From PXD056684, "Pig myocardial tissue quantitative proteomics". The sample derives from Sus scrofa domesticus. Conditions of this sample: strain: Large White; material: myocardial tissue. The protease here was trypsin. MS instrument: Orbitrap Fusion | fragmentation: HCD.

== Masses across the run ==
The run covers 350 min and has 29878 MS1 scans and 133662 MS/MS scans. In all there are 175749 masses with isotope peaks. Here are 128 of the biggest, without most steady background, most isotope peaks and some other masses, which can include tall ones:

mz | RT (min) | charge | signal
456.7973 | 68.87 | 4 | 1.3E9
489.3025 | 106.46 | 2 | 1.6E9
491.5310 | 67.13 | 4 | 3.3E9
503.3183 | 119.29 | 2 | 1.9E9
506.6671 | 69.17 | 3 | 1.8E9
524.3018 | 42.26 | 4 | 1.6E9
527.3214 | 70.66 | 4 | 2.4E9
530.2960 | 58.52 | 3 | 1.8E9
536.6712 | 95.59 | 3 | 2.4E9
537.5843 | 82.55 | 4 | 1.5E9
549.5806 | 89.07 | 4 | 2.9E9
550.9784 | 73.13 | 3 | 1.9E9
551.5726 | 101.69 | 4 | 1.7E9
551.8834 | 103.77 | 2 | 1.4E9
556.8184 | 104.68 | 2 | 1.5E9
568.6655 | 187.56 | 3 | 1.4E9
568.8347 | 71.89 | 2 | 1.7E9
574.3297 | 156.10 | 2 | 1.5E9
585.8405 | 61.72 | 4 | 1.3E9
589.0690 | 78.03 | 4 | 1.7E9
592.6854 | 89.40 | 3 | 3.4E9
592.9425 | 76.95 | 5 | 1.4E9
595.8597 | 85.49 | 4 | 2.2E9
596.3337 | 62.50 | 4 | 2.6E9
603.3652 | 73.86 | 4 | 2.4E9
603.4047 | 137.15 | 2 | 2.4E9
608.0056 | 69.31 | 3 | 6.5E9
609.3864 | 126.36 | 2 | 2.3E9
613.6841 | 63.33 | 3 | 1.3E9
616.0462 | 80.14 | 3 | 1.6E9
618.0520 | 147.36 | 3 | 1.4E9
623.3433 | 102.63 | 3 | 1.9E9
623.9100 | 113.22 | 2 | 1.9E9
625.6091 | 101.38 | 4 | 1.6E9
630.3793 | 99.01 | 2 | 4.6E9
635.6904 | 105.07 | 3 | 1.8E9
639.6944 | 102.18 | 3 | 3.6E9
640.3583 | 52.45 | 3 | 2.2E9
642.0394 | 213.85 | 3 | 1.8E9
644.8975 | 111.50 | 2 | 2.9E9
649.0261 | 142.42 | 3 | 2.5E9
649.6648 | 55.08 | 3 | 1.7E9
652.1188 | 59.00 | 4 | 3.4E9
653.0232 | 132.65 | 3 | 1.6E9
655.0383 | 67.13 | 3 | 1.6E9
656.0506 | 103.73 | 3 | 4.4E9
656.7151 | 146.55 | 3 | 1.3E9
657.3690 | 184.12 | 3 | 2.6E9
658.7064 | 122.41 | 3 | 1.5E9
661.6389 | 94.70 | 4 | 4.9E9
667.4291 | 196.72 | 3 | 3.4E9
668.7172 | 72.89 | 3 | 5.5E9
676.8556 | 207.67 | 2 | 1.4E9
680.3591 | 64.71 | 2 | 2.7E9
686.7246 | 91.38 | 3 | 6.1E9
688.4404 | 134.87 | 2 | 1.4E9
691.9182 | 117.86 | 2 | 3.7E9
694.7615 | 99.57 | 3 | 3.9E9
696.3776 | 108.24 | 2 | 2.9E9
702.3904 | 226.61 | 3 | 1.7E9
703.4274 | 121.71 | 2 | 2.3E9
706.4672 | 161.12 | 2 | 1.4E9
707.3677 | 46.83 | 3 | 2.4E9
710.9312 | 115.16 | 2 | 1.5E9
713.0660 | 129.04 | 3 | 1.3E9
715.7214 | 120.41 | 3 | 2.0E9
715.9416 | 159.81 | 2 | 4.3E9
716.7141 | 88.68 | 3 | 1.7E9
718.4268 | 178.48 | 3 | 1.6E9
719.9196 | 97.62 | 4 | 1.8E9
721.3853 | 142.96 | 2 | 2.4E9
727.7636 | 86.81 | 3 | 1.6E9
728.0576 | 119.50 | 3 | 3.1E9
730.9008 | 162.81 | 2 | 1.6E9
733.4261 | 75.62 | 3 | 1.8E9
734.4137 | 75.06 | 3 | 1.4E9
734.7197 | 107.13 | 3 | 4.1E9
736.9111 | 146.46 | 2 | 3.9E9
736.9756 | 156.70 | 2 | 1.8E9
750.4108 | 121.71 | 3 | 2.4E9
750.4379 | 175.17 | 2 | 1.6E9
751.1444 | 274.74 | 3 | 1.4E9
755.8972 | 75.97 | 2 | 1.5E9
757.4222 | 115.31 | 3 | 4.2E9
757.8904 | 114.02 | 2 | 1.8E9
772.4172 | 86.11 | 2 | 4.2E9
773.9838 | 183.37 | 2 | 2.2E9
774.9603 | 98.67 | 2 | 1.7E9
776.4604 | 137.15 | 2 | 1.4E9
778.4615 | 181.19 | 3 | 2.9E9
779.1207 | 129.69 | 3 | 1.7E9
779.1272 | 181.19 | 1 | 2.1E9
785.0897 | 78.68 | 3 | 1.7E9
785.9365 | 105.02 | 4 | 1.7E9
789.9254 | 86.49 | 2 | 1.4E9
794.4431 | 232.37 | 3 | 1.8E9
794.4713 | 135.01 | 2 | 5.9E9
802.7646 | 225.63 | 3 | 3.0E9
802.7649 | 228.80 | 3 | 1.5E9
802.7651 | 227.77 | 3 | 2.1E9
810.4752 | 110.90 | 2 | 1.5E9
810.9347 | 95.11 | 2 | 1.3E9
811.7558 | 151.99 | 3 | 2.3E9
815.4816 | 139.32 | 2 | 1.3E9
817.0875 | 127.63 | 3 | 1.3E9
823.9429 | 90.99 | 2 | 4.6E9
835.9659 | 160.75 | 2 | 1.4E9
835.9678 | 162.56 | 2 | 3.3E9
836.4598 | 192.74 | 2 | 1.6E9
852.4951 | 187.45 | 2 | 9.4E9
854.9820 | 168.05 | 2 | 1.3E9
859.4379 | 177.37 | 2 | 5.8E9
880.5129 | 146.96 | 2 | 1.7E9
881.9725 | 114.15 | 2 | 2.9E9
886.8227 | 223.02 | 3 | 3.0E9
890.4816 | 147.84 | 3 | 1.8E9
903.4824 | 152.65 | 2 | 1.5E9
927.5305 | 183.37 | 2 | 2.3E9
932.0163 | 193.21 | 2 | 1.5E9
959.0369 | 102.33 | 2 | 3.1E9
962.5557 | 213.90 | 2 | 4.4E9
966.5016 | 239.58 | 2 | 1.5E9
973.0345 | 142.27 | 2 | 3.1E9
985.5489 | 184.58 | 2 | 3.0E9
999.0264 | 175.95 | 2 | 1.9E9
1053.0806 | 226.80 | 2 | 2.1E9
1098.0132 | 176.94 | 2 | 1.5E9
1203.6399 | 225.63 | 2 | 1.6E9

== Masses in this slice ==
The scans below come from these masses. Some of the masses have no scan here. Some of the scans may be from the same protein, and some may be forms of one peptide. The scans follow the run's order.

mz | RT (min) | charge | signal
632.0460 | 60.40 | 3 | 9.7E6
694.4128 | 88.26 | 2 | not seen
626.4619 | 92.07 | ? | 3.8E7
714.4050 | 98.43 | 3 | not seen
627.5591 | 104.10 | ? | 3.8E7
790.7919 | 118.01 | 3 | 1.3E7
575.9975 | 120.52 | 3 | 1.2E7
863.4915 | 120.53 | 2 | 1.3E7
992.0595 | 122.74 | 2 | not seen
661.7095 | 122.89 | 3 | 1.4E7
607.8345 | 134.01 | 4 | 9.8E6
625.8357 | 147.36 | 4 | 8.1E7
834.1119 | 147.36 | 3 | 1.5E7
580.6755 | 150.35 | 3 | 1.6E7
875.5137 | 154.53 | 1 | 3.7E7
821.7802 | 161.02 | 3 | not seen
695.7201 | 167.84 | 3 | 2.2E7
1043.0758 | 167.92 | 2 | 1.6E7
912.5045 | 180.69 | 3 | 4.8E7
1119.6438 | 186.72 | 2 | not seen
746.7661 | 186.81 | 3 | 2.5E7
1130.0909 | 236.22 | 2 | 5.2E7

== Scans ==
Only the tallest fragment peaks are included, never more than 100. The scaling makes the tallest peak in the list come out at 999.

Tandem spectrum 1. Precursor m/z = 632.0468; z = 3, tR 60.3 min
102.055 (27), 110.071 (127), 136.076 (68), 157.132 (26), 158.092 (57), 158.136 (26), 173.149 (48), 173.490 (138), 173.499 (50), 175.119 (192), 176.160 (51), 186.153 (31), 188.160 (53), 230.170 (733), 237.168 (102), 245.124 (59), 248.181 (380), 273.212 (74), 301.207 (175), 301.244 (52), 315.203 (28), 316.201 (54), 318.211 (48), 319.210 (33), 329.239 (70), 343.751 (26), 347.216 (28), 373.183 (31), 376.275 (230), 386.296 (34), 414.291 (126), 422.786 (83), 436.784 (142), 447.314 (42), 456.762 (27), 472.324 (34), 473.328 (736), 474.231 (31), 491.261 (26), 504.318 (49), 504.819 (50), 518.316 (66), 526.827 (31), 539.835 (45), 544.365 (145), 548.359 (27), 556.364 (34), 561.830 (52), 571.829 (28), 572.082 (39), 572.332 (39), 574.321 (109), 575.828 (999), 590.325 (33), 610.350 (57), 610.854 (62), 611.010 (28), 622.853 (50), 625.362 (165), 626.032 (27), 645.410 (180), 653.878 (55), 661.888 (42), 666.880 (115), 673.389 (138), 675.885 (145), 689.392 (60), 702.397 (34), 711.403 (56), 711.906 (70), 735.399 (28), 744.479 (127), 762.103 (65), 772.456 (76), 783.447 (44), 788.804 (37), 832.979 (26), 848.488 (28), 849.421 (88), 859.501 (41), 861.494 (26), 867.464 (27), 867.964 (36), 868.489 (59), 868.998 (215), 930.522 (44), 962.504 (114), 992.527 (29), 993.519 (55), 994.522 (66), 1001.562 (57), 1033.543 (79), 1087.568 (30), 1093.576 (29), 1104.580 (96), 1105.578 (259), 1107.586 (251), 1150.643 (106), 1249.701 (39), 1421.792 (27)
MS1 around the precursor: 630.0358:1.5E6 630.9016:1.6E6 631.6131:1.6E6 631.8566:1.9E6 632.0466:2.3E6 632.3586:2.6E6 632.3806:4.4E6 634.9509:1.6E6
Annotation: 575.828 [b6^2] | 473.328 [y2] | 230.170 [tag ion] | 376.275 [y1] | 645.410 [y4] | 625.362 [b7^2] | 675.885 [b8^2] | 544.365 [y3] | 436.784 [b4^2] | 744.479 [y5] | 666.880 [b8-H2O^2] | 1150.643 [b6] | 237.168 [y2^2] | 711.906 [b9^2 M+1] | 329.239 [b1] | 136.076 [imm(Y)] | 518.316 [b5^2] | 711.403 [b9^2] | 301.244 [a1] | 783.447 [y10^2] | 859.501 [y6] | 1249.701 [b7] | 702.397 [b9-H2O^2] | 1421.792 [b9] | 102.055 [imm(E)] | 343.751 [b2^2]
Interpretation: [TMT6plex]-VK[TMT6plex]GEYDVTAPK[TMT6plex], 0.99
Probable second peptide in the scan: [TMT6plex]-ALC[Carbamidomethyl]VVTGASR, charge 2, m/z 631.86; its peaks: 175.119 [y1] | 414.291 [b2] | 574.321 [b3] | 590.325 [y6] | 673.389 [b4] | 689.392 [y7] | 772.456 [b5] | 849.421 [y8] | 930.522 [b7] | 962.504 [y9] | 1001.562 [b8]

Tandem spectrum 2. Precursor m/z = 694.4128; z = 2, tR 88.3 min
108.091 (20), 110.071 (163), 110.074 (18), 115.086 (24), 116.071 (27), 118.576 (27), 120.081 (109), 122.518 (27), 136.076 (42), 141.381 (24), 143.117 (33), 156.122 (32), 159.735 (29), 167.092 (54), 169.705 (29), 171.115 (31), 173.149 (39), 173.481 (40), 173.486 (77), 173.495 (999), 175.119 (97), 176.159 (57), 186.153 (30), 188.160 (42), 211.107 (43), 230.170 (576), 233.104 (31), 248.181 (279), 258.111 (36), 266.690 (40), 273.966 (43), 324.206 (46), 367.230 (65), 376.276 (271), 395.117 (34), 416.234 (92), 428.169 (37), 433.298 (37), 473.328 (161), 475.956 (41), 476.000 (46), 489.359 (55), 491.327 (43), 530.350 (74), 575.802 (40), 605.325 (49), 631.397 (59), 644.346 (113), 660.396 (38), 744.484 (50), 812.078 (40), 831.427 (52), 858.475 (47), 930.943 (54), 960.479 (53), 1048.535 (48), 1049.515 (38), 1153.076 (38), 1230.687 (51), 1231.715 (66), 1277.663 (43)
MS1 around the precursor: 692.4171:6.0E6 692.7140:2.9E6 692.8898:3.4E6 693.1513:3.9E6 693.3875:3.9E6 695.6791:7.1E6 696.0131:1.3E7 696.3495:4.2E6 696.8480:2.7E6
Annotation: 230.170 [tag ion] | 376.276 [y1] | 473.328 [y2] | 644.346 [b4] | 416.234 [b2] | 530.350 [y3] | 631.397 [y4] | 744.484 [y5] | 858.475 [b6]
Interpretation: [TMT6plex]-ADIDLTGPK[TMT6plex], 0.99

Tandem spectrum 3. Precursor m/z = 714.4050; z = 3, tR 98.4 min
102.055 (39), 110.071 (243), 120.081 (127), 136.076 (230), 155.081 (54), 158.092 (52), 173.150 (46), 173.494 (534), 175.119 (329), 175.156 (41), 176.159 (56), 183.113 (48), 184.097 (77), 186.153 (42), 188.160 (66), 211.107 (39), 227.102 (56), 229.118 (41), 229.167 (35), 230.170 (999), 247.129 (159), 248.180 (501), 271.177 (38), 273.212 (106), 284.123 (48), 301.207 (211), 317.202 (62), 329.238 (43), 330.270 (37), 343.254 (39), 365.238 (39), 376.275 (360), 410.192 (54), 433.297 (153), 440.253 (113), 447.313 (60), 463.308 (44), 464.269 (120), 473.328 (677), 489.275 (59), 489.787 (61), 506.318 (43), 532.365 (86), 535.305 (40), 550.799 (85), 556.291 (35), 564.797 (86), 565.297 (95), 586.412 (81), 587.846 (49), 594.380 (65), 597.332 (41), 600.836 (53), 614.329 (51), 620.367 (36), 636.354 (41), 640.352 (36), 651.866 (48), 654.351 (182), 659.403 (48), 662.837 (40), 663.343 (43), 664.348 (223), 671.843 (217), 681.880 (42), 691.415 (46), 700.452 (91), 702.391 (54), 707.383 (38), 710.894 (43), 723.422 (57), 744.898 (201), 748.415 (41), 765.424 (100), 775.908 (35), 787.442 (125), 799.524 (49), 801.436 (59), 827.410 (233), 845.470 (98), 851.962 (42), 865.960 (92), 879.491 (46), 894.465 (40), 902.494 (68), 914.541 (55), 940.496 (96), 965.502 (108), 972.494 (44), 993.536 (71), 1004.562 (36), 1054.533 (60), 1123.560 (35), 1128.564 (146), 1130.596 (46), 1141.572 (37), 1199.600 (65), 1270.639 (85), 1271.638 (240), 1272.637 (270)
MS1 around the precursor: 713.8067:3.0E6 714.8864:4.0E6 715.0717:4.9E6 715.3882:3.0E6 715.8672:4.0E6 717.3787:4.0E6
Annotation: 230.170 [tag ion] | 473.328 [y2] | 376.275 [y1] | 671.843 [b11^2] | 120.081 [imm(F)] | 845.470 [b6] | 565.297 [b9^2 M+1] | 700.452 [y4] | 564.797 [b9^2] | 586.412 [y3] | 902.494 [b7] | 914.541 [y6] | 155.081 [b2] | 614.329 [b10^2] | 799.524 [y5] | 284.123 [EGP internal] | 659.403 [b4] | 663.343 [b11-H2O^2 M+1] | 662.837 [b11-H2O^2] | 102.055 [imm(E)] | 640.352 [y10-NH3^2] | 620.367 [y9^2] | 556.291 [b9-NH3^2]
Interpretation: PGFK[TMT6plex]GEGPEVDVNLPK[TMT6plex], 0.99

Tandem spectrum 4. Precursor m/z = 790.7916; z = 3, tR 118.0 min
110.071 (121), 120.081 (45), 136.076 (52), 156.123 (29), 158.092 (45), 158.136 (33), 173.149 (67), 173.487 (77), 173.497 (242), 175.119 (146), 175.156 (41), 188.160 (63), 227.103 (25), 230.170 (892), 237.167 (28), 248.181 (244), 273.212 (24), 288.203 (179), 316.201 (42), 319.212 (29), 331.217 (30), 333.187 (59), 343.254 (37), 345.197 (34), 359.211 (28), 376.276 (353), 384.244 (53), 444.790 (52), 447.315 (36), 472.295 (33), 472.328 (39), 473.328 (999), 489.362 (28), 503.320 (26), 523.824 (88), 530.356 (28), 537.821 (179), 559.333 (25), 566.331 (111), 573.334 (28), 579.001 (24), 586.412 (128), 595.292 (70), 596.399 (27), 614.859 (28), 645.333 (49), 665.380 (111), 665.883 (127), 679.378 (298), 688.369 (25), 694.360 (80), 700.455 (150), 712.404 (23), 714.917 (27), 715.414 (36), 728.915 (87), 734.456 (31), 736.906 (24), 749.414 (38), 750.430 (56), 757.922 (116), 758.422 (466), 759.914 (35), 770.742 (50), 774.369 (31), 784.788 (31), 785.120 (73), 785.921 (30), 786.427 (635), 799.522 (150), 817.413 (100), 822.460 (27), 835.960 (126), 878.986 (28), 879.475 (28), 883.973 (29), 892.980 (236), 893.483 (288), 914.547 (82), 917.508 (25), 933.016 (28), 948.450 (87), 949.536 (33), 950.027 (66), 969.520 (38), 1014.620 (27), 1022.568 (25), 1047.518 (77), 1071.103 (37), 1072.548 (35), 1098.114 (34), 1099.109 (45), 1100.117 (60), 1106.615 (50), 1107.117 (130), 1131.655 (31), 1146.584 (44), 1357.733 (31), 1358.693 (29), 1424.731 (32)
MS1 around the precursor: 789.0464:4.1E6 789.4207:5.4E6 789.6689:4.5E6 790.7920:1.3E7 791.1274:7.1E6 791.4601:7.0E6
Relative to scan 3, this peptide measures about 229.16 Da heavier. Recurring here: that scan's y1, y2, y3, y4, y5 and y6. Moved by the same mass, divided by the ion's charge: that scan's b2 to 384.244, b7 to 1131.655, b9^2 to 679.378, b10^2 to 728.915, b11^2 to 786.427.
Annotation: 473.328 [y2] | 230.170 [tag ion] | 786.427 [b11^2] | 376.276 [y1] | 679.378 [b9^2] | 893.483 [b13^2 M+1] | 892.980 [b13^2] | 537.821 [b6^2] | 700.455 [y4] | 799.522 [y5] | 586.412 [y3] | 835.960 [b12^2] | 566.331 [b7^2] | 728.915 [b10^2] | 914.547 [y6] | 785.120 [precursor-NH3^3] | 384.244 [b2] | 444.790 [b4^2] | 120.081 [imm(F)] | 1131.655 [b7] | 784.788 [precursor-H2O^3] | 883.973 [b13-H2O^2] | 614.859 [b8^2] | 237.167 [y2^2] | 503.320 [a3] | 1022.568 [y15^2] | 227.103 [PE internal]
Interpretation: [TMT6plex]-PGFK[TMT6plex]GEGPEVDVNLPK[TMT6plex], 0.99

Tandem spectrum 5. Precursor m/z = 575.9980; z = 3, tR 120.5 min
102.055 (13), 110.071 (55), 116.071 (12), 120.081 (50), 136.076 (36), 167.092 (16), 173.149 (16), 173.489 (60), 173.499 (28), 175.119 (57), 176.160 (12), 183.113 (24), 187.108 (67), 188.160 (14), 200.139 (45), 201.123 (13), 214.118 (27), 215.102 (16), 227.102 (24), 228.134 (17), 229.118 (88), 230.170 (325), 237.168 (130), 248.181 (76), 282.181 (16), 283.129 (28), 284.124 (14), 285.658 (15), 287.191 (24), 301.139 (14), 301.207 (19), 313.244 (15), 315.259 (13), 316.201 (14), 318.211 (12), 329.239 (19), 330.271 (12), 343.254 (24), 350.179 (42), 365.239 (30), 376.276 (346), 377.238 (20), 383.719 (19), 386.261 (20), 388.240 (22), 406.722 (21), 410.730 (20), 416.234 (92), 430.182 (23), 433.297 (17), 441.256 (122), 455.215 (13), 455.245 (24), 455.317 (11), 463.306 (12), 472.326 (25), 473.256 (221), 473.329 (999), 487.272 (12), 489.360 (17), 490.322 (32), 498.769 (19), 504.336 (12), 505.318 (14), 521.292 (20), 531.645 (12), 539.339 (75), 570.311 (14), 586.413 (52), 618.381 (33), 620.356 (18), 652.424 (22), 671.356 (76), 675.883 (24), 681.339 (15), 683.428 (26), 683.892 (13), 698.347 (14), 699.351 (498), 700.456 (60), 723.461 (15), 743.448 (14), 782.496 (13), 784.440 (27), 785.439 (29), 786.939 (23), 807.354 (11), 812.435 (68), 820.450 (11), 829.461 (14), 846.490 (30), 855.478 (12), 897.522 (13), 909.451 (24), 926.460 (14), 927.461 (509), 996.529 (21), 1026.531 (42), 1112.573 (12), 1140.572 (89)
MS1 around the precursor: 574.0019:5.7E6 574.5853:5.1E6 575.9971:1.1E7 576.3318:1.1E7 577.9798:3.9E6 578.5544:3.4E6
Annotation: 473.329 [y2] | 927.461 [b7] | 699.351 [b5] | 376.276 [y1] | 230.170 [tag ion] | 473.256 [b3] | 237.168 [y2^2] | 416.234 [b2] | 1140.572 [b9] | 229.118 [LD internal] | 671.356 [a5] | 812.435 [b6] | 187.108 [DV-CO internal] | 700.456 [y4] | 586.413 [y3] | 200.139 [NL-CO internal] | 1026.531 [b8] | 784.440 [a6] | 214.118 [VN internal] | 683.428 [y4-NH3] | 455.245 [b3-H2O] | 287.191 [b1] | 909.451 [b7-H2O] | 227.102 [PE internal] | 388.240 [a2] | 228.134 [NL internal] | 215.102 [DV internal] | 681.339 [b5-H2O] | 570.311 [b4] | 284.124 [EGP internal] | 505.318 [y7-H2O^2] | 201.123 [LD-CO internal] | 102.055 [imm(E)] | 455.215 [PELD internal] | 782.496 [y5-NH3] | 897.522 [y6-NH3] | 1112.573 [a9] | 455.317 [y2-H2O]
Interpretation: [TMT6plex]-GEGPELDVNLPK[TMT6plex], 0.99

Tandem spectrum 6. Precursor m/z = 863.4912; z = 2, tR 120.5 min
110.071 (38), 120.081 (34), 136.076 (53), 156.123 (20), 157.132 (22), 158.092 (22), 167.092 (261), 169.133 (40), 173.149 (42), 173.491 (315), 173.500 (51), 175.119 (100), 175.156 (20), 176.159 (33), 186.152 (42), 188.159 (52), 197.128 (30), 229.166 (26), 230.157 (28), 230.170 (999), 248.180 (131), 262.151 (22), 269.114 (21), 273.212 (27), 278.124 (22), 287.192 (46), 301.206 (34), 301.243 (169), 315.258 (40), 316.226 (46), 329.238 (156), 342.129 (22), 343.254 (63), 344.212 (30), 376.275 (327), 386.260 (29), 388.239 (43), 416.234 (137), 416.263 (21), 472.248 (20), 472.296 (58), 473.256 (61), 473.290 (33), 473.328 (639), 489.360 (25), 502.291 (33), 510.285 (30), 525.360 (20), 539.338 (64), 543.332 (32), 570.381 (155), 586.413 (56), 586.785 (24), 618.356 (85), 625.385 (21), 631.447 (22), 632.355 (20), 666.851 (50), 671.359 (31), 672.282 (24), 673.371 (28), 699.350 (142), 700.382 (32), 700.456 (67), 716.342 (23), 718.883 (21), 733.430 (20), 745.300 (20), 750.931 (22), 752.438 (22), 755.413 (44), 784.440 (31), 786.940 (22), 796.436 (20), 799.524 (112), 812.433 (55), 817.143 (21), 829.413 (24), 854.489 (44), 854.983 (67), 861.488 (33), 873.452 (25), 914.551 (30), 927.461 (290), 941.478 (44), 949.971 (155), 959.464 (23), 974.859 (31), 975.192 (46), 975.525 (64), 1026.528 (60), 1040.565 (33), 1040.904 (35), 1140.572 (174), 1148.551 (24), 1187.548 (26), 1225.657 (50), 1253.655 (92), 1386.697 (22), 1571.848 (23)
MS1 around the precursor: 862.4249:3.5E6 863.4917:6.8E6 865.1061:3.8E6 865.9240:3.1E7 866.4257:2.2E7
Same neutral mass as scan 5, at another charge and at about the same time. Recurring here: scan 5's b6, b7, b8, b9, y1, y2, y3 and y4.
Annotation: 230.170 [tag ion] | 473.328 [y2] | 376.275 [y1] | 927.461 [b7] | 1140.572 [b9] | 699.350 [b5] | 416.234 [b2] | 799.524 [y5] | 1253.655 [b10] | 854.983 [precursor-NH3^2] | 700.456 [y4] | 473.256 [b3] | 1026.528 [b8] | 586.413 [y3] | 812.433 [b6] | 1225.657 [a10] | 287.192 [b1] | 854.489 [precursor-H2O^2] | 388.239 [a2] | 671.359 [a5] | 784.440 [a6] | 914.551 [y6]
Interpretation: [TMT6plex]-GEGPELDVNLPK[TMT6plex], 0.99

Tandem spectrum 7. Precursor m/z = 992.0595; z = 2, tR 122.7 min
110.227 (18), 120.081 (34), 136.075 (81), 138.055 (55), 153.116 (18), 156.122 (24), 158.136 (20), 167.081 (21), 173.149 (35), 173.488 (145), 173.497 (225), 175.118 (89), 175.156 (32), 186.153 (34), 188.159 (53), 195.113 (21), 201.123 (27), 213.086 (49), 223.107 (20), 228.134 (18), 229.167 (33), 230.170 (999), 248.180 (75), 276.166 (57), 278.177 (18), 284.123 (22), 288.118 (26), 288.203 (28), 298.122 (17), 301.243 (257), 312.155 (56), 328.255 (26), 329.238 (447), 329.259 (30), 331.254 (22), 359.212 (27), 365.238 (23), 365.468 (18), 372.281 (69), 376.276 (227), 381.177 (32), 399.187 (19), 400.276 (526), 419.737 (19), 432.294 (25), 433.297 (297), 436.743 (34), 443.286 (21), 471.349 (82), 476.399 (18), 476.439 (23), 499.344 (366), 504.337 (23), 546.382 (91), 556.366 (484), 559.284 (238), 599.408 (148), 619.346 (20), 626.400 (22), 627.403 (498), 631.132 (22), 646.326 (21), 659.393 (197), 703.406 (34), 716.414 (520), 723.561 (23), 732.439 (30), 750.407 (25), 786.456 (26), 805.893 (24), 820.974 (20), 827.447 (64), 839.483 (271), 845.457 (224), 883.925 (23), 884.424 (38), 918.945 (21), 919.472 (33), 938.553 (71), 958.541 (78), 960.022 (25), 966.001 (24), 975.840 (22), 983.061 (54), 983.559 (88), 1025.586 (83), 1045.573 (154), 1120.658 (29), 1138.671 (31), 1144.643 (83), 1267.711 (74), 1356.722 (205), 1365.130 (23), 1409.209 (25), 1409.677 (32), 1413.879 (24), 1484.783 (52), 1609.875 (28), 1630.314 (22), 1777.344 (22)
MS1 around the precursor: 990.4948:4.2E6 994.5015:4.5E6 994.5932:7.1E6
Annotation: 230.170 [tag ion] | 400.276 [b2] | 716.414 [y5] | 627.403 [b5] | 556.366 [b4] | 329.238 [b1] | 499.344 [b3] | 433.297 [y2] | 839.483 [b7] | 301.243 [a1] | 376.276 [y1] | 845.457 [y6] | 1356.722 [y11] | 659.393 [y4] | 1045.573 [y8] | 599.408 [a5] | 983.559 [precursor-H2O^2 M+1] | 1025.586 [b9] | 1144.643 [y9] | 471.349 [a3] | 958.541 [y7] | 1267.711 [b11] | 938.553 [b8] | 372.281 [a2] | 827.447 [y6-H2O] | 312.155 [PDV internal] | 983.061 [precursor-H2O^2] | 1484.783 [y13] | 213.086 [PD internal] | 1138.671 [b10] | 1120.658 [b10-H2O] | 201.123 [SI internal] | 284.123 [APD internal] | 399.187 [PDVS internal] | 228.134 [AVG internal]
Interpretation: [TMT6plex]-VAVGAPDVSIEGPEGK[TMT6plex], 0.99

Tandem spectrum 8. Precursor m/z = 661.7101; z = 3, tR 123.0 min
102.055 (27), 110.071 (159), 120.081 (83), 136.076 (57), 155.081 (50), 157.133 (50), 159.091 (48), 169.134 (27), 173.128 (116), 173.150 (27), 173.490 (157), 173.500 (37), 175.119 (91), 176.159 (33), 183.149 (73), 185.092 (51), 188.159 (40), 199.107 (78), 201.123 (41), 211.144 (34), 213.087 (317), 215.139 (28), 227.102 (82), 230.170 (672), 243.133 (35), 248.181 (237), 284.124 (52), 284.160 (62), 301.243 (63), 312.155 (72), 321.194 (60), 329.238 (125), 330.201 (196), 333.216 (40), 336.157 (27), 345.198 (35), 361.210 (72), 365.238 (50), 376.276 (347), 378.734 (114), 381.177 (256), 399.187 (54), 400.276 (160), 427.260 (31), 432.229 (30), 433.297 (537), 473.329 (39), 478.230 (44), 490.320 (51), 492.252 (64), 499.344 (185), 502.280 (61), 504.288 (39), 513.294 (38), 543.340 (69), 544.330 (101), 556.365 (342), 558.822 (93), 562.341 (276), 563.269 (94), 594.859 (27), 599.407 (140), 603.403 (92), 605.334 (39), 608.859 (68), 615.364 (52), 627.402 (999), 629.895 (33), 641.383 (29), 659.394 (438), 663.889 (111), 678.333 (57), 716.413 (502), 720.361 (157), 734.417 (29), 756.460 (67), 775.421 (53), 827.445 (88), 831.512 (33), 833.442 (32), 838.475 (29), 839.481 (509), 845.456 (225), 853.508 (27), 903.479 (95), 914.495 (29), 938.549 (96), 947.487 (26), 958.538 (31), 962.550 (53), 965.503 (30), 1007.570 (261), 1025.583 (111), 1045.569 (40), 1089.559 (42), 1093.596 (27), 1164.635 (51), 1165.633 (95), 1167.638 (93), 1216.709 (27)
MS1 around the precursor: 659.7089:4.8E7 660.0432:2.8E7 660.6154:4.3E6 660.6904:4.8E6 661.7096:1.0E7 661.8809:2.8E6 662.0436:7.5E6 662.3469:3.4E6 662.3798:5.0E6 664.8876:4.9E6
Same neutral mass as scan 7, in a different charge state and at about the same time. Recurring here: scan 7's b9, y1, y2, y4, y5, y6, y7 and y8.
Annotation: 627.402 [b5] | 230.170 [tag ion] | 433.297 [y2] | 839.481 [b7] | 716.413 [y5] | 659.394 [y4] | 376.276 [y1] | 556.365 [b4] | 213.087 [PD internal] | 562.341 [y3] | 1007.570 [b9-H2O] | 845.456 [y6] | 330.201 [y4^2] | 499.344 [b3] | 400.276 [b2] | 599.407 [a5] | 329.238 [b1] | 173.128 [SI-CO internal] | 1025.583 [b9] | 544.330 [y3-H2O] | 938.549 [b8] | 827.445 [y6-H2O] | 227.102 [PE internal] | 199.107 [PE-CO internal] | 312.155 [PDV internal] | 301.243 [a1] | 321.194 [y4-H2O^2] | 399.187 [PDVS internal] | 284.124 [APD internal] | 185.092 [PD-CO internal] | 155.081 [GP internal] | 201.123 [SI internal] | 1045.569 [y8] | 243.133 [IE internal] | 958.538 [y7] | 641.383 [y4-H2O] | 215.139 [IE-CO internal] | 102.055 [imm(E)]
Interpretation: [TMT6plex]-VAVGAPDVSIEGPEGK[TMT6plex], 0.99
Probable second peptide in the scan: [TMT6plex]-MMLDLNK[TMT6plex], charge 2, m/z 661.88; its peaks: 490.320 [y2] | 492.252 [b2] | 603.403 [y3] | 605.334 [b3] | 720.361 [b4] | 831.512 [y5] | 833.442 [b5] | 947.487 [b6] | 962.550 [y6]

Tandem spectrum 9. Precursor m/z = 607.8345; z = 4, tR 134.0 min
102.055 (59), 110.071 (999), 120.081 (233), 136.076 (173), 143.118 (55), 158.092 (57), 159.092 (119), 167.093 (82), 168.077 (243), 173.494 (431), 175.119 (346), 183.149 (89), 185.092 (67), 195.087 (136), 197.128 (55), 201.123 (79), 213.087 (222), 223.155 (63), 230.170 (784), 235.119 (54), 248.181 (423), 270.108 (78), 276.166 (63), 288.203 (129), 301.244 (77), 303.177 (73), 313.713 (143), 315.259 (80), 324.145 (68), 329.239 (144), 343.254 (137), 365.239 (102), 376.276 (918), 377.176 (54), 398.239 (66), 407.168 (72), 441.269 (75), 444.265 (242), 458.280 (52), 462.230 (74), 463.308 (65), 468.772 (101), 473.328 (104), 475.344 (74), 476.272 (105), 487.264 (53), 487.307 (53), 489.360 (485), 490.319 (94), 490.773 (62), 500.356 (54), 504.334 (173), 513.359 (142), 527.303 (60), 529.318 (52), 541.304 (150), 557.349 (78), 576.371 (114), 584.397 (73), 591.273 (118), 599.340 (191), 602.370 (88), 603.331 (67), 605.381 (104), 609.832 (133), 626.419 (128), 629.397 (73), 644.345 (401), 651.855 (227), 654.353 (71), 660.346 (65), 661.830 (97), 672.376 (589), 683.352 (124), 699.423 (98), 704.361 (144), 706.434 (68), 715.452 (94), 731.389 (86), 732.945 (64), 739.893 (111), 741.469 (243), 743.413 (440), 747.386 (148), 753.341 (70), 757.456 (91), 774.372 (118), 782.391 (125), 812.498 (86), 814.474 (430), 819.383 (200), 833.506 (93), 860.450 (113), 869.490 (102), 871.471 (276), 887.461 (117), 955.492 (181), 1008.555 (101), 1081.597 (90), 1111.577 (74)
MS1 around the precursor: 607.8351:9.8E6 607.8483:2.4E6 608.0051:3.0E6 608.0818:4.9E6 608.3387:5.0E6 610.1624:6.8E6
Annotation: 110.071 [imm(H)] | 376.276 [y1] | 230.170 [tag ion] | 672.376 [b4] | 489.360 [y2] | 743.413 [b5] | 444.265 [b2] | 955.492 [b7] | 541.304 [y7^2] | 329.239 [b1] | 313.713 [y3^2] | 609.832 [y8^2] | 626.419 [y3] | 159.092 [imm(W)] | 1081.597 [y7] | 812.498 [y4] | 270.108 [GPD internal] | 557.349 [b3] | 301.244 [a1] | 1111.577 [b9] | 407.168 [HGPD internal] | 603.331 [precursor-H2O^4] | 398.239 [y4-NH3^2]
Interpretation: [TMT6plex]-VDIDAPDVGVHGPDWHLK[TMT6plex], 0.90

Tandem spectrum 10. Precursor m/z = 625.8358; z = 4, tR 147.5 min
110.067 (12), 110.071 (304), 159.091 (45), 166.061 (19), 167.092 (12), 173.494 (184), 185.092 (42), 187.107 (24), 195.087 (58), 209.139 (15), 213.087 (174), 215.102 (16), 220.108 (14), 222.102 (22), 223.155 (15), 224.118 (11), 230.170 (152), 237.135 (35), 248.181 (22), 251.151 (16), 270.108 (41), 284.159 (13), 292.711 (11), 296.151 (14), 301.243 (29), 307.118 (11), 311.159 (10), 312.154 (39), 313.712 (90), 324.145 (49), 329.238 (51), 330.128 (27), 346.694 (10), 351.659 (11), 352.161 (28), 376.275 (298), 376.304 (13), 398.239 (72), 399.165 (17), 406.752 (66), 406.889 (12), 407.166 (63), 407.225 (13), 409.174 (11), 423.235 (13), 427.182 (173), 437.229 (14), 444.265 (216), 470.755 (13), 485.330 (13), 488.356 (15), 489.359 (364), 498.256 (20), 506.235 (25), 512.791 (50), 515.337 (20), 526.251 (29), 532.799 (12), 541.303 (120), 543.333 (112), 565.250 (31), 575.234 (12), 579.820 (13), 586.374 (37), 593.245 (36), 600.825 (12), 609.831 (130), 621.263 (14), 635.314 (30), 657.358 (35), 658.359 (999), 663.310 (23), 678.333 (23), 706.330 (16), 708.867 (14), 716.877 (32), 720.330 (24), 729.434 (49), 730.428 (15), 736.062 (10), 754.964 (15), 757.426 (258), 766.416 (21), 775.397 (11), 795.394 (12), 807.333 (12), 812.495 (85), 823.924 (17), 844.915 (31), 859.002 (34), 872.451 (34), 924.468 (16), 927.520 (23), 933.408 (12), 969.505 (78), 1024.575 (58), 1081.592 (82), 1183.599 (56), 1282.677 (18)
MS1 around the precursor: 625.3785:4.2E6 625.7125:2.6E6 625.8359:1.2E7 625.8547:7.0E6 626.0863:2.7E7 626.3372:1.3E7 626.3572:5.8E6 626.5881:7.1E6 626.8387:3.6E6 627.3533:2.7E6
Annotation: 658.359 [b4] | 489.359 [y2] | 110.071 [imm(H)] | 376.275 [y1] | 757.426 [b5] | 444.265 [b2] | 213.087 [PD internal] | 427.182 [DVPD internal] | 230.170 [tag ion] | 609.831 [y8^2] | 541.303 [y7^2] | 543.333 [b3] | 313.712 [y3^2] | 812.495 [y4] | 1081.592 [y7] | 969.505 [b7] | 398.239 [y4-NH3^2] | 406.752 [y4^2] | 407.166 [HGPD internal] | 1024.575 [y6] | 195.087 [HG internal] | 1183.599 [b9] | 329.238 [b1] | 512.791 [y6^2] | 729.434 [a5] | 324.145 [WH internal] | 159.091 [imm(W)] | 185.092 [PD-CO internal] | 270.108 [GPD internal] | 312.154 [DVP internal] | 237.135 [VH internal] | 872.451 [y13^2] | 716.877 [y10^2] | 844.915 [b14^2] | 301.243 [a1] | 526.251 [PDVDV internal] | 352.161 [DVH internal] | 330.128 [DVD internal] | 187.107 [DV-CO internal] | 927.520 [y5] | 663.310 [PDVDVH internal] | 766.416 [y11^2] | 515.337 [a3] | 1282.677 [b10] | 399.165 [PDW internal] | 823.924 [y12^2] | 215.102 [DV internal] | 251.151 [HL internal] | 209.139 [VH-CO internal] | 223.155 [HL-CO internal] | 437.229 [WHL internal] | 296.151 [WH-CO internal] | 407.225 [y8^3 M+1] | 167.092 [HG-CO internal] | 406.889 [y8^3] | 600.825 [y8-H2O^2]
Interpretation: [TMT6plex]-VDVDVPDVDVHGPDWHLK[TMT6plex], 0.99

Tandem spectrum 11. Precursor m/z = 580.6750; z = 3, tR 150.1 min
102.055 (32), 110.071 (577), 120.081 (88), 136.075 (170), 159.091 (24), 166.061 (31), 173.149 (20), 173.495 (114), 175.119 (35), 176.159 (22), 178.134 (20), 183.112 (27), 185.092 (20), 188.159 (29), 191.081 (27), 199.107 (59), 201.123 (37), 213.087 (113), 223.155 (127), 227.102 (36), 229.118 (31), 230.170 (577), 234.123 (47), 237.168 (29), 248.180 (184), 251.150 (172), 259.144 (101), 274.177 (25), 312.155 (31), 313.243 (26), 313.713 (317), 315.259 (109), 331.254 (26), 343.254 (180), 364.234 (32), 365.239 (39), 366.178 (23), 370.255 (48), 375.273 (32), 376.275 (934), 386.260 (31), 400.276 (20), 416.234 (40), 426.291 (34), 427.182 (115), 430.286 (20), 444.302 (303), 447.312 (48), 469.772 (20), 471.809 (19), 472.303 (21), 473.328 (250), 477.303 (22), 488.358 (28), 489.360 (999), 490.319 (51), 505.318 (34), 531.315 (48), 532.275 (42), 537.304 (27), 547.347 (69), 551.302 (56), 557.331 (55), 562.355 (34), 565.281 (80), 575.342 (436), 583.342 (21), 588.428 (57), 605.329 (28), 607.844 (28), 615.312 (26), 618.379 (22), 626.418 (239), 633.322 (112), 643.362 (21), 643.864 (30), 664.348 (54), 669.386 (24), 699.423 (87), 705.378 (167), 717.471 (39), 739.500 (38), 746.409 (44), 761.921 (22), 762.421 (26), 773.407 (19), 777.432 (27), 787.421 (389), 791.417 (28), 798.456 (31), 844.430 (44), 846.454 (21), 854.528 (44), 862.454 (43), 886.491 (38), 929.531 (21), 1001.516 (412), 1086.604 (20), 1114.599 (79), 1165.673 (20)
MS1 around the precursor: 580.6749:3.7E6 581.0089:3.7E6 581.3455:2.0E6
Annotation: 489.360 [y2] | 376.275 [y1] | 110.071 [imm(H)] | 230.170 [tag ion] | 575.342 [b3] | 1001.516 [b7] | 787.421 [b5] | 313.713 [y3^2] | 444.302 [b2] | 626.418 [y3] | 343.254 [b1] | 251.150 [LH internal] | 223.155 [LH-CO internal] | 427.182 [PDVD internal] | 213.087 [PD internal] | 315.259 [a1] | 1114.599 [b8] | 547.347 [a3] | 557.331 [b3-H2O] | 370.255 [y4^2] | 854.528 [y5] | 739.500 [y4] | 886.491 [b6] | 201.123 [DL-CO internal] | 426.291 [b2-H2O] | 364.234 [LHL internal] | 312.155 [PDV internal] | 229.118 [DL internal] | 366.178 [DLH internal] | 477.303 [y6^2] | 583.342 [y8^2] | 185.092 [PD-CO internal] | 1165.673 [y8] | 1086.604 [a8]
Interpretation: [TMT6plex]-ITMPDVDLHLK[TMT6plex], 0.99

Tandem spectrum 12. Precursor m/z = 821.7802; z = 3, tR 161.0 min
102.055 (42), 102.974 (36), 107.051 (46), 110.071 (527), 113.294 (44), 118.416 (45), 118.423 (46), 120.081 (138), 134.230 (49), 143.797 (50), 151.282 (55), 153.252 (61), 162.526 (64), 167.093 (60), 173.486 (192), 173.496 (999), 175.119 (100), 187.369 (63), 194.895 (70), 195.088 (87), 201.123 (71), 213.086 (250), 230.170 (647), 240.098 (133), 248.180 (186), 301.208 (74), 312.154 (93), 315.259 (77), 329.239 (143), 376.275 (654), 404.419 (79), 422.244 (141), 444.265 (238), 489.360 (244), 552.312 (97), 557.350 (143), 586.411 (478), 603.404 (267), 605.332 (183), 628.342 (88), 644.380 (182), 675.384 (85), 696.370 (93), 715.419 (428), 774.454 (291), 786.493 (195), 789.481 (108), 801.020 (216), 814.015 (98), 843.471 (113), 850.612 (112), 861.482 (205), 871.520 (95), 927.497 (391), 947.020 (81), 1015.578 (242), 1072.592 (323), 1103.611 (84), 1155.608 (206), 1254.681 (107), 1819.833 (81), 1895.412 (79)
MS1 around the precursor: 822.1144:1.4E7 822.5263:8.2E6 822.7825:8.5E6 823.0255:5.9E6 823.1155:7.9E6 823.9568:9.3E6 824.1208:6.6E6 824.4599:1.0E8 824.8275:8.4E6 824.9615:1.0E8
Annotation: 376.275 [y1] | 230.170 [tag ion] | 110.071 [imm(H)] | 715.419 [b5] | 927.497 [b7] | 1072.592 [y7] | 603.404 [y3] | 213.086 [PD internal] | 489.360 [y2] | 1015.578 [y6] | 444.265 [b2] | 1155.608 [b9] | 605.332 [y8^2] | 644.380 [b4] | 329.239 [b1] | 557.350 [b3] | 789.481 [y4] | 1254.681 [b10] | 312.154 [PDV internal] | 696.370 [b11^2] | 195.088 [HG internal] | 201.123 [IS internal] | 167.093 [HG-CO internal] | 102.055 [imm(E)]
Interpretation: [TMT6plex]-VDISAPDVEVHGPEWNLK[TMT6plex], 0.99
Probable second peptide in the scan: [TMT6plex]-ISSSAVSIEESSSLAAEPLK[TMT6plex], charge 3, m/z 821.79; its peaks: 586.411 [y3] | 675.384 [b5] | 774.454 [b6] | 786.493 [y5] | 861.482 [b7] | 1103.611 [b9]

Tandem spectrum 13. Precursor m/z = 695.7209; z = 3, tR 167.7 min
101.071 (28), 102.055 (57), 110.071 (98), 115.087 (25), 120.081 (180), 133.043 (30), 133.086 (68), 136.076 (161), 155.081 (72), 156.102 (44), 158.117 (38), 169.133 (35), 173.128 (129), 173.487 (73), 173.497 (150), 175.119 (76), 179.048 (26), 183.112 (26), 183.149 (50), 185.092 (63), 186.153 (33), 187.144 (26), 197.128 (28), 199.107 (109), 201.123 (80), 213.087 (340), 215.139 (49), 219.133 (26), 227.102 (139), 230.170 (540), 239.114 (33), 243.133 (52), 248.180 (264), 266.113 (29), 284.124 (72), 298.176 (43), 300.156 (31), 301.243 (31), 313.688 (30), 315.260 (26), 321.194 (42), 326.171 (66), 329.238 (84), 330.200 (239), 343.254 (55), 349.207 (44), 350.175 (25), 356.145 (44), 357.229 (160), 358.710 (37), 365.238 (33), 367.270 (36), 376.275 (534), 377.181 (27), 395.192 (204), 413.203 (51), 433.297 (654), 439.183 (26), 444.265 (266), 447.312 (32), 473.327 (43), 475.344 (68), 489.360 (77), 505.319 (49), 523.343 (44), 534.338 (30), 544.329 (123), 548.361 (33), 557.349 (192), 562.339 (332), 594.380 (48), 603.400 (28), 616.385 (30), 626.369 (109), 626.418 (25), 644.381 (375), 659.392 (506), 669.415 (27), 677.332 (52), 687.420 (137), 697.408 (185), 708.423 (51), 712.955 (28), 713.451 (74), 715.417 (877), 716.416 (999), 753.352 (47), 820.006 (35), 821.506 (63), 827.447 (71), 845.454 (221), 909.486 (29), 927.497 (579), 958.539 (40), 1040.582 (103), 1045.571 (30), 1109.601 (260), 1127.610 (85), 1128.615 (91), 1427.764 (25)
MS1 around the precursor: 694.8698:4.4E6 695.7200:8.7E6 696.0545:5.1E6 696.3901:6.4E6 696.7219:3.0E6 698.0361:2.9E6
Annotation: 716.416 [y5] | 715.417 [b5] | 433.297 [y2] | 927.497 [b7] | 230.170 [tag ion] | 376.275 [y1] | 659.392 [y4] | 644.381 [b4] | 213.087 [PD internal] | 562.339 [y3] | 444.265 [b2] | 1109.601 [b9-H2O] | 330.200 [y4^2] | 845.454 [y6] | 557.349 [b3] | 697.408 [b5-H2O] | 227.102 [PE internal] | 687.420 [a5] | 173.128 [IS-CO internal] | 544.329 [y3-H2O] | 199.107 [PE-CO internal] | 626.369 [b4-H2O] | 1040.582 [b8] | 1128.615 [b9 M+1] | 1127.610 [b9] | 329.238 [b1] | 201.123 [IS internal] | 155.081 [GP internal] | 284.124 [APD internal] | 827.447 [y6-H2O] | 326.171 [PDL internal] | 185.092 [PD-CO internal] | 102.055 [imm(E)] | 243.133 [LE internal] | 413.203 [PDLS internal] | 215.139 [LE-CO internal] | 321.194 [y4-H2O^2] | 958.539 [y7] | 358.710 [y5^2] | 301.243 [a1] | 300.156 [LEG internal] | 616.385 [a4] | 1045.571 [y8] | 909.486 [b7-H2O] | 183.112 [IS-H2O internal]
Interpretation: [TMT6plex]-VDISAPDLSLEGPEGK[TMT6plex], 0.99

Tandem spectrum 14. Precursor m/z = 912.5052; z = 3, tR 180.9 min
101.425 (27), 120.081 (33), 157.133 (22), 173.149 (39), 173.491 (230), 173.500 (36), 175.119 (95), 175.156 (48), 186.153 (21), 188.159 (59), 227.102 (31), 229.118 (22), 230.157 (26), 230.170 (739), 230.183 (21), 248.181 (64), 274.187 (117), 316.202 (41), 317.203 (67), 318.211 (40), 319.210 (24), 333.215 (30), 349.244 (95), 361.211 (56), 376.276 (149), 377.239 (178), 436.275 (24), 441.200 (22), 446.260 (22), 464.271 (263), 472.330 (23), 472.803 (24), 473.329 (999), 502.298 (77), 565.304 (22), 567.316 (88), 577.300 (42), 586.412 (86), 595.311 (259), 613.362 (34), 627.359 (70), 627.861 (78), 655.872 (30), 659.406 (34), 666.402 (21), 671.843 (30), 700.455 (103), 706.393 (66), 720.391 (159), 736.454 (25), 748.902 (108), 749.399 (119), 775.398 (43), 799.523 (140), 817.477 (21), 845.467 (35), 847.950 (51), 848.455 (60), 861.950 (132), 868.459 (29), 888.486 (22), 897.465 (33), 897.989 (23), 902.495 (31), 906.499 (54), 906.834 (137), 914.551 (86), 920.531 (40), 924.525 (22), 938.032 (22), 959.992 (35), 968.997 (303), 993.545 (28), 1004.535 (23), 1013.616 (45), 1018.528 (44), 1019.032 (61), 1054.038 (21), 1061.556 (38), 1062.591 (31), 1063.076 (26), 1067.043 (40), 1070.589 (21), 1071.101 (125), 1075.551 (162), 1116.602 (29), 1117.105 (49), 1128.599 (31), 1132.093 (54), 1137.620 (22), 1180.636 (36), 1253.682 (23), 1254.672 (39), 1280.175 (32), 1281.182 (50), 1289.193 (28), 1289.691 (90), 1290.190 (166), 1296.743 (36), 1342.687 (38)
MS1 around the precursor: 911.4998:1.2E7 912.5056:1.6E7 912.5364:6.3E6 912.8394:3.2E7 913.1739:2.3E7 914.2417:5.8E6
Compared with scan 4, this peptide measures about 365.14 Da heavier. The peaks in common include scan 4's y1, y2, y3, y4, y5 and y6. Shifted by that mass, divided by the ion's charge: scan 4's b4^2 to 627.359 (b7^2 here), b6^2 to 720.391 (b9^2 here), b7^2 to 748.902 (b10^2 here), b9^2 to 861.950 (b12^2 here), b11^2 to 968.997 (b14^2 here).
Annotation: 473.329 [y2] | 230.170 [tag ion] | 968.997 [b14^2] | 464.271 [b2] | 595.311 [b3] | 377.239 [b1] | 1075.551 [b16^2] | 720.391 [b9^2] | 376.276 [y1] | 799.523 [y5] | 906.834 [precursor-NH3^3] | 861.950 [b12^2] | 1071.101 [y16^2] | 749.399 [b10^2 M+1] | 748.902 [b10^2] | 700.455 [y4] | 349.244 [a1] | 567.316 [a3] | 586.412 [y3] | 914.551 [y6] | 627.861 [b7^2 M+1] | 627.359 [b7^2] | 1019.032 [b15^2 M+1] | 906.499 [precursor-H2O^3] | 1132.093 [b17^2] | 1013.616 [y7] | 1018.528 [b15^2] | 577.300 [b3-H2O] | 920.531 [y13^2] | 1067.043 [b16-NH3^2] | 1296.743 [y10] | 845.467 [PGFK[TMT6plex]GE internal] | 959.992 [b14-H2O^2] | 659.406 [PGFK[TMT6plex] internal] | 120.081 [imm(F)] | 1062.591 [y16-NH3^2] | 227.102 [PE internal] | 655.872 [b8^2] | 436.275 [a2] | 229.118 [EV internal] | 441.200 [PEVD internal] | 446.260 [b2-H2O]
Interpretation: [TMT6plex]-FSMPGFK[TMT6plex]GEGPEVDVNLPK[TMT6plex], 0.99

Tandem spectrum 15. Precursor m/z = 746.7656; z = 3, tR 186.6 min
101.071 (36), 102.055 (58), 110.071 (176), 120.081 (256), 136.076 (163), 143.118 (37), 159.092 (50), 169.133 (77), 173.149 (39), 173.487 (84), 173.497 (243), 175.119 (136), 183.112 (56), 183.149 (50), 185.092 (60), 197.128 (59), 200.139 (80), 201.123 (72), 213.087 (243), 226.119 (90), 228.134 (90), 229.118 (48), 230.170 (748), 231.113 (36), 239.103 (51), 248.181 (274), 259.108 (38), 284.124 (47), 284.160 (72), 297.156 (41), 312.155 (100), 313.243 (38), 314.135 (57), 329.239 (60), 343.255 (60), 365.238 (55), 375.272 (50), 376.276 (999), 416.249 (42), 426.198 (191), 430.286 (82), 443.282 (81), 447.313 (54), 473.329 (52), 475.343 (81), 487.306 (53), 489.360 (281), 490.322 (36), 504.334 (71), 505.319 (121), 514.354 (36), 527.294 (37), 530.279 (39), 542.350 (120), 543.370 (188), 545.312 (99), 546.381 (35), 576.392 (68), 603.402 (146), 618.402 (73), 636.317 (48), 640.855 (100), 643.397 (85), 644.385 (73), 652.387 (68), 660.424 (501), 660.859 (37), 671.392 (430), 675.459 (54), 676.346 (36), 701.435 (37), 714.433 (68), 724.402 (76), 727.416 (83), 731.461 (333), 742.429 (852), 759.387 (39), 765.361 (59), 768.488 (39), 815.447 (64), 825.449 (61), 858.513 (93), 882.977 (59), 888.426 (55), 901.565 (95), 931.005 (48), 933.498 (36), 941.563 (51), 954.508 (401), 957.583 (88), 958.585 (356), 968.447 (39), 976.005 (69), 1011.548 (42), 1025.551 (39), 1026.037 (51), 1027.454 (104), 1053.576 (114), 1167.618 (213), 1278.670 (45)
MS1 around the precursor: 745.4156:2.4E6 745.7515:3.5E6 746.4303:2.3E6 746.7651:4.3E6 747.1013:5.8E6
Annotation: 376.276 [y1] | 742.429 [b5] | 230.170 [tag ion] | 660.424 [y4] | 671.392 [b4] | 954.508 [b7] | 958.585 [y8] | 731.461 [y5] | 489.360 [y2] | 213.087 [PD internal] | 1167.618 [b9] | 426.198 [PDVN internal] | 603.402 [y3] | 542.350 [b3] | 1053.576 [b8] | 312.155 [PDV internal] | 901.565 [y7] | 228.134 [NI internal] | 643.397 [y4-NH3] | 443.282 [b2] | 200.139 [NI-CO internal] | 201.123 [VE-CO internal] | 714.433 [y5-NH3] | 185.092 [PD-CO internal] | 329.239 [b1] | 102.055 [imm(E)] | 941.563 [y8-NH3] | 229.118 [VE internal] | 284.124 [APD internal] | 514.354 [a3]
Interpretation: [TMT6plex]-VNVEAPDVNIGGLAGNLK[TMT6plex], 0.99
Probable second peptide in the scan: [TMT6plex]-LSDVTLVPVSC[Carbamidomethyl]SELEK[TMT6plex], charge 3, m/z 745.42; its peaks: 430.286 [b2] | 505.319 [y2] | 545.312 [b3] | 618.402 [y3] | 644.385 [b4] | 858.513 [b6] | 957.583 [b7]

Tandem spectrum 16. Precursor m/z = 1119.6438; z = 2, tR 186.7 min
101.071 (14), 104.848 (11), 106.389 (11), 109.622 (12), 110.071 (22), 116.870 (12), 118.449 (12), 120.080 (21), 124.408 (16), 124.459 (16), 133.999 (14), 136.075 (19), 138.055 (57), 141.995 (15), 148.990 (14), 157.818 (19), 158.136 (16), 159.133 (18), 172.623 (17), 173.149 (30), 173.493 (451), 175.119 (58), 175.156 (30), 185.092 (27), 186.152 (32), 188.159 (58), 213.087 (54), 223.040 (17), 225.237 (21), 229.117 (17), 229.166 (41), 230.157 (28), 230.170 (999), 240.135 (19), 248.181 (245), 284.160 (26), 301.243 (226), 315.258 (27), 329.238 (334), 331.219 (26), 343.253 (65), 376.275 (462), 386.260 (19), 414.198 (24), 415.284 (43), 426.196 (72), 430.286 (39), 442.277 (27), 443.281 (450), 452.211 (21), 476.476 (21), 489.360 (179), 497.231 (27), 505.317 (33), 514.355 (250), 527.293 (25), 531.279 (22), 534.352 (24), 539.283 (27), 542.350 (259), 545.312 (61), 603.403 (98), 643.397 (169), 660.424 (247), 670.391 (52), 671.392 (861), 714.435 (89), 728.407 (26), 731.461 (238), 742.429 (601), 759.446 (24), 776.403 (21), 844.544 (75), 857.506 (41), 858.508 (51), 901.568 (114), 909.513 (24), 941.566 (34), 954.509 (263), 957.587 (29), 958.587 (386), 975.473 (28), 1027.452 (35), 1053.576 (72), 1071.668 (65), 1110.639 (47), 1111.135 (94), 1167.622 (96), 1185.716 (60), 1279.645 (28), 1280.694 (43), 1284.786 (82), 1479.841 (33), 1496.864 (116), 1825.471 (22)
The same neutral mass as scan 15, at another charge and at about the same time. The peaks in common include that scan's b9, y1, y2, y3, y4, y5, y7 and y8.
Annotation: 230.170 [tag ion] | 671.392 [b4] | 742.429 [b5] | 376.275 [y1] | 443.281 [b2] | 958.587 [y8] | 329.238 [b1] | 954.509 [b7] | 542.350 [b3] | 514.355 [a3] | 660.424 [y4] | 731.461 [y5] | 301.243 [a1] | 489.360 [y2] | 643.397 [y4-NH3] | 1496.864 [y13] | 901.568 [y7] | 603.403 [y3] | 1167.622 [b9] | 1111.135 [precursor-NH3^2] | 714.435 [y5-NH3] | 1284.786 [y11] | 844.544 [y6] | 426.196 [PDVN internal] | 1053.576 [b8] | 1071.668 [y9] | 1185.716 [y10] | 213.087 [PD internal] | 1110.639 [precursor-H2O^2] | 1280.694 [b10] | 415.284 [a2] | 941.566 [y8-NH3] | 1479.841 [y13-NH3] | 539.283 [PDVNI internal] | 185.092 [PD-CO internal] | 414.198 [NVEA internal] | 229.117 [VE internal]
Interpretation: [TMT6plex]-VNVEAPDVNIGGLAGNLK[TMT6plex], 0.99

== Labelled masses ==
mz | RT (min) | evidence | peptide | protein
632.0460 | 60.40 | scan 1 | [TMT6plex]-VK[TMT6plex]GEYDVTAPK[TMT6plex] | AHNAK
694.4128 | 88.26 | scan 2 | [TMT6plex]-ADIDLTGPK[TMT6plex] | AHNAK
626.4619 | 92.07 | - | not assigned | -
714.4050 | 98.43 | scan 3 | PGFK[TMT6plex]GEGPEVDVNLPK[TMT6plex] | AHNAK
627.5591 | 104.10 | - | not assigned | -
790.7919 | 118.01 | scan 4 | [TMT6plex]-PGFK[TMT6plex]GEGPEVDVNLPK[TMT6plex] | AHNAK
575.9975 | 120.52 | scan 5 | [TMT6plex]-GEGPELDVNLPK[TMT6plex] | AHNAK
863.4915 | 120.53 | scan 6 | [TMT6plex]-GEGPELDVNLPK[TMT6plex] | AHNAK
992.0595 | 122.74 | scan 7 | [TMT6plex]-VAVGAPDVSIEGPEGK[TMT6plex] | AHNAK
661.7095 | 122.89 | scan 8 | [TMT6plex]-VAVGAPDVSIEGPEGK[TMT6plex] | AHNAK
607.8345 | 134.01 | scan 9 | [TMT6plex]-VDIDAPDVGVHGPDWHLK[TMT6plex] | AHNAK
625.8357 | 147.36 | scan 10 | [TMT6plex]-VDVDVPDVDVHGPDWHLK[TMT6plex] | AHNAK
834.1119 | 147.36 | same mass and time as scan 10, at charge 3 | [TMT6plex]-VDVDVPDVDVHGPDWHLK[TMT6plex] | AHNAK
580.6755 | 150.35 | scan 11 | [TMT6plex]-ITMPDVDLHLK[TMT6plex] | AHNAK
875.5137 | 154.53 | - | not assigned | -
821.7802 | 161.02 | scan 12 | [TMT6plex]-VDISAPDVEVHGPEWNLK[TMT6plex] | AHNAK
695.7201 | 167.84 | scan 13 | [TMT6plex]-VDISAPDLSLEGPEGK[TMT6plex] | AHNAK
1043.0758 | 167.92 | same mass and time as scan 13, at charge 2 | [TMT6plex]-VDISAPDLSLEGPEGK[TMT6plex] | AHNAK
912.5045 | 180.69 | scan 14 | [TMT6plex]-FSMPGFK[TMT6plex]GEGPEVDVNLPK[TMT6plex] | AHNAK
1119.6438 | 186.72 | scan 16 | [TMT6plex]-VNVEAPDVNIGGLAGNLK[TMT6plex] | AHNAK
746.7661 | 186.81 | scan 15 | [TMT6plex]-VNVEAPDVNIGGLAGNLK[TMT6plex] | AHNAK
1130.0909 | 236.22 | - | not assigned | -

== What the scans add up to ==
- Scans 1, 2, 3, 4, 5, 6, 7, 8, 9, 10, 11, 12, 13, 14, 15 and 16: 12 peptides of AHNAK nucleoprotein (AHNAK, A0ABB5UP96). These scans cover residues 664-681, 711-721, 731-748, 784-799, 817-827, 858-875, 884-911, 979-996, 1012-1023 and 1033-1048 of its 6127 residues.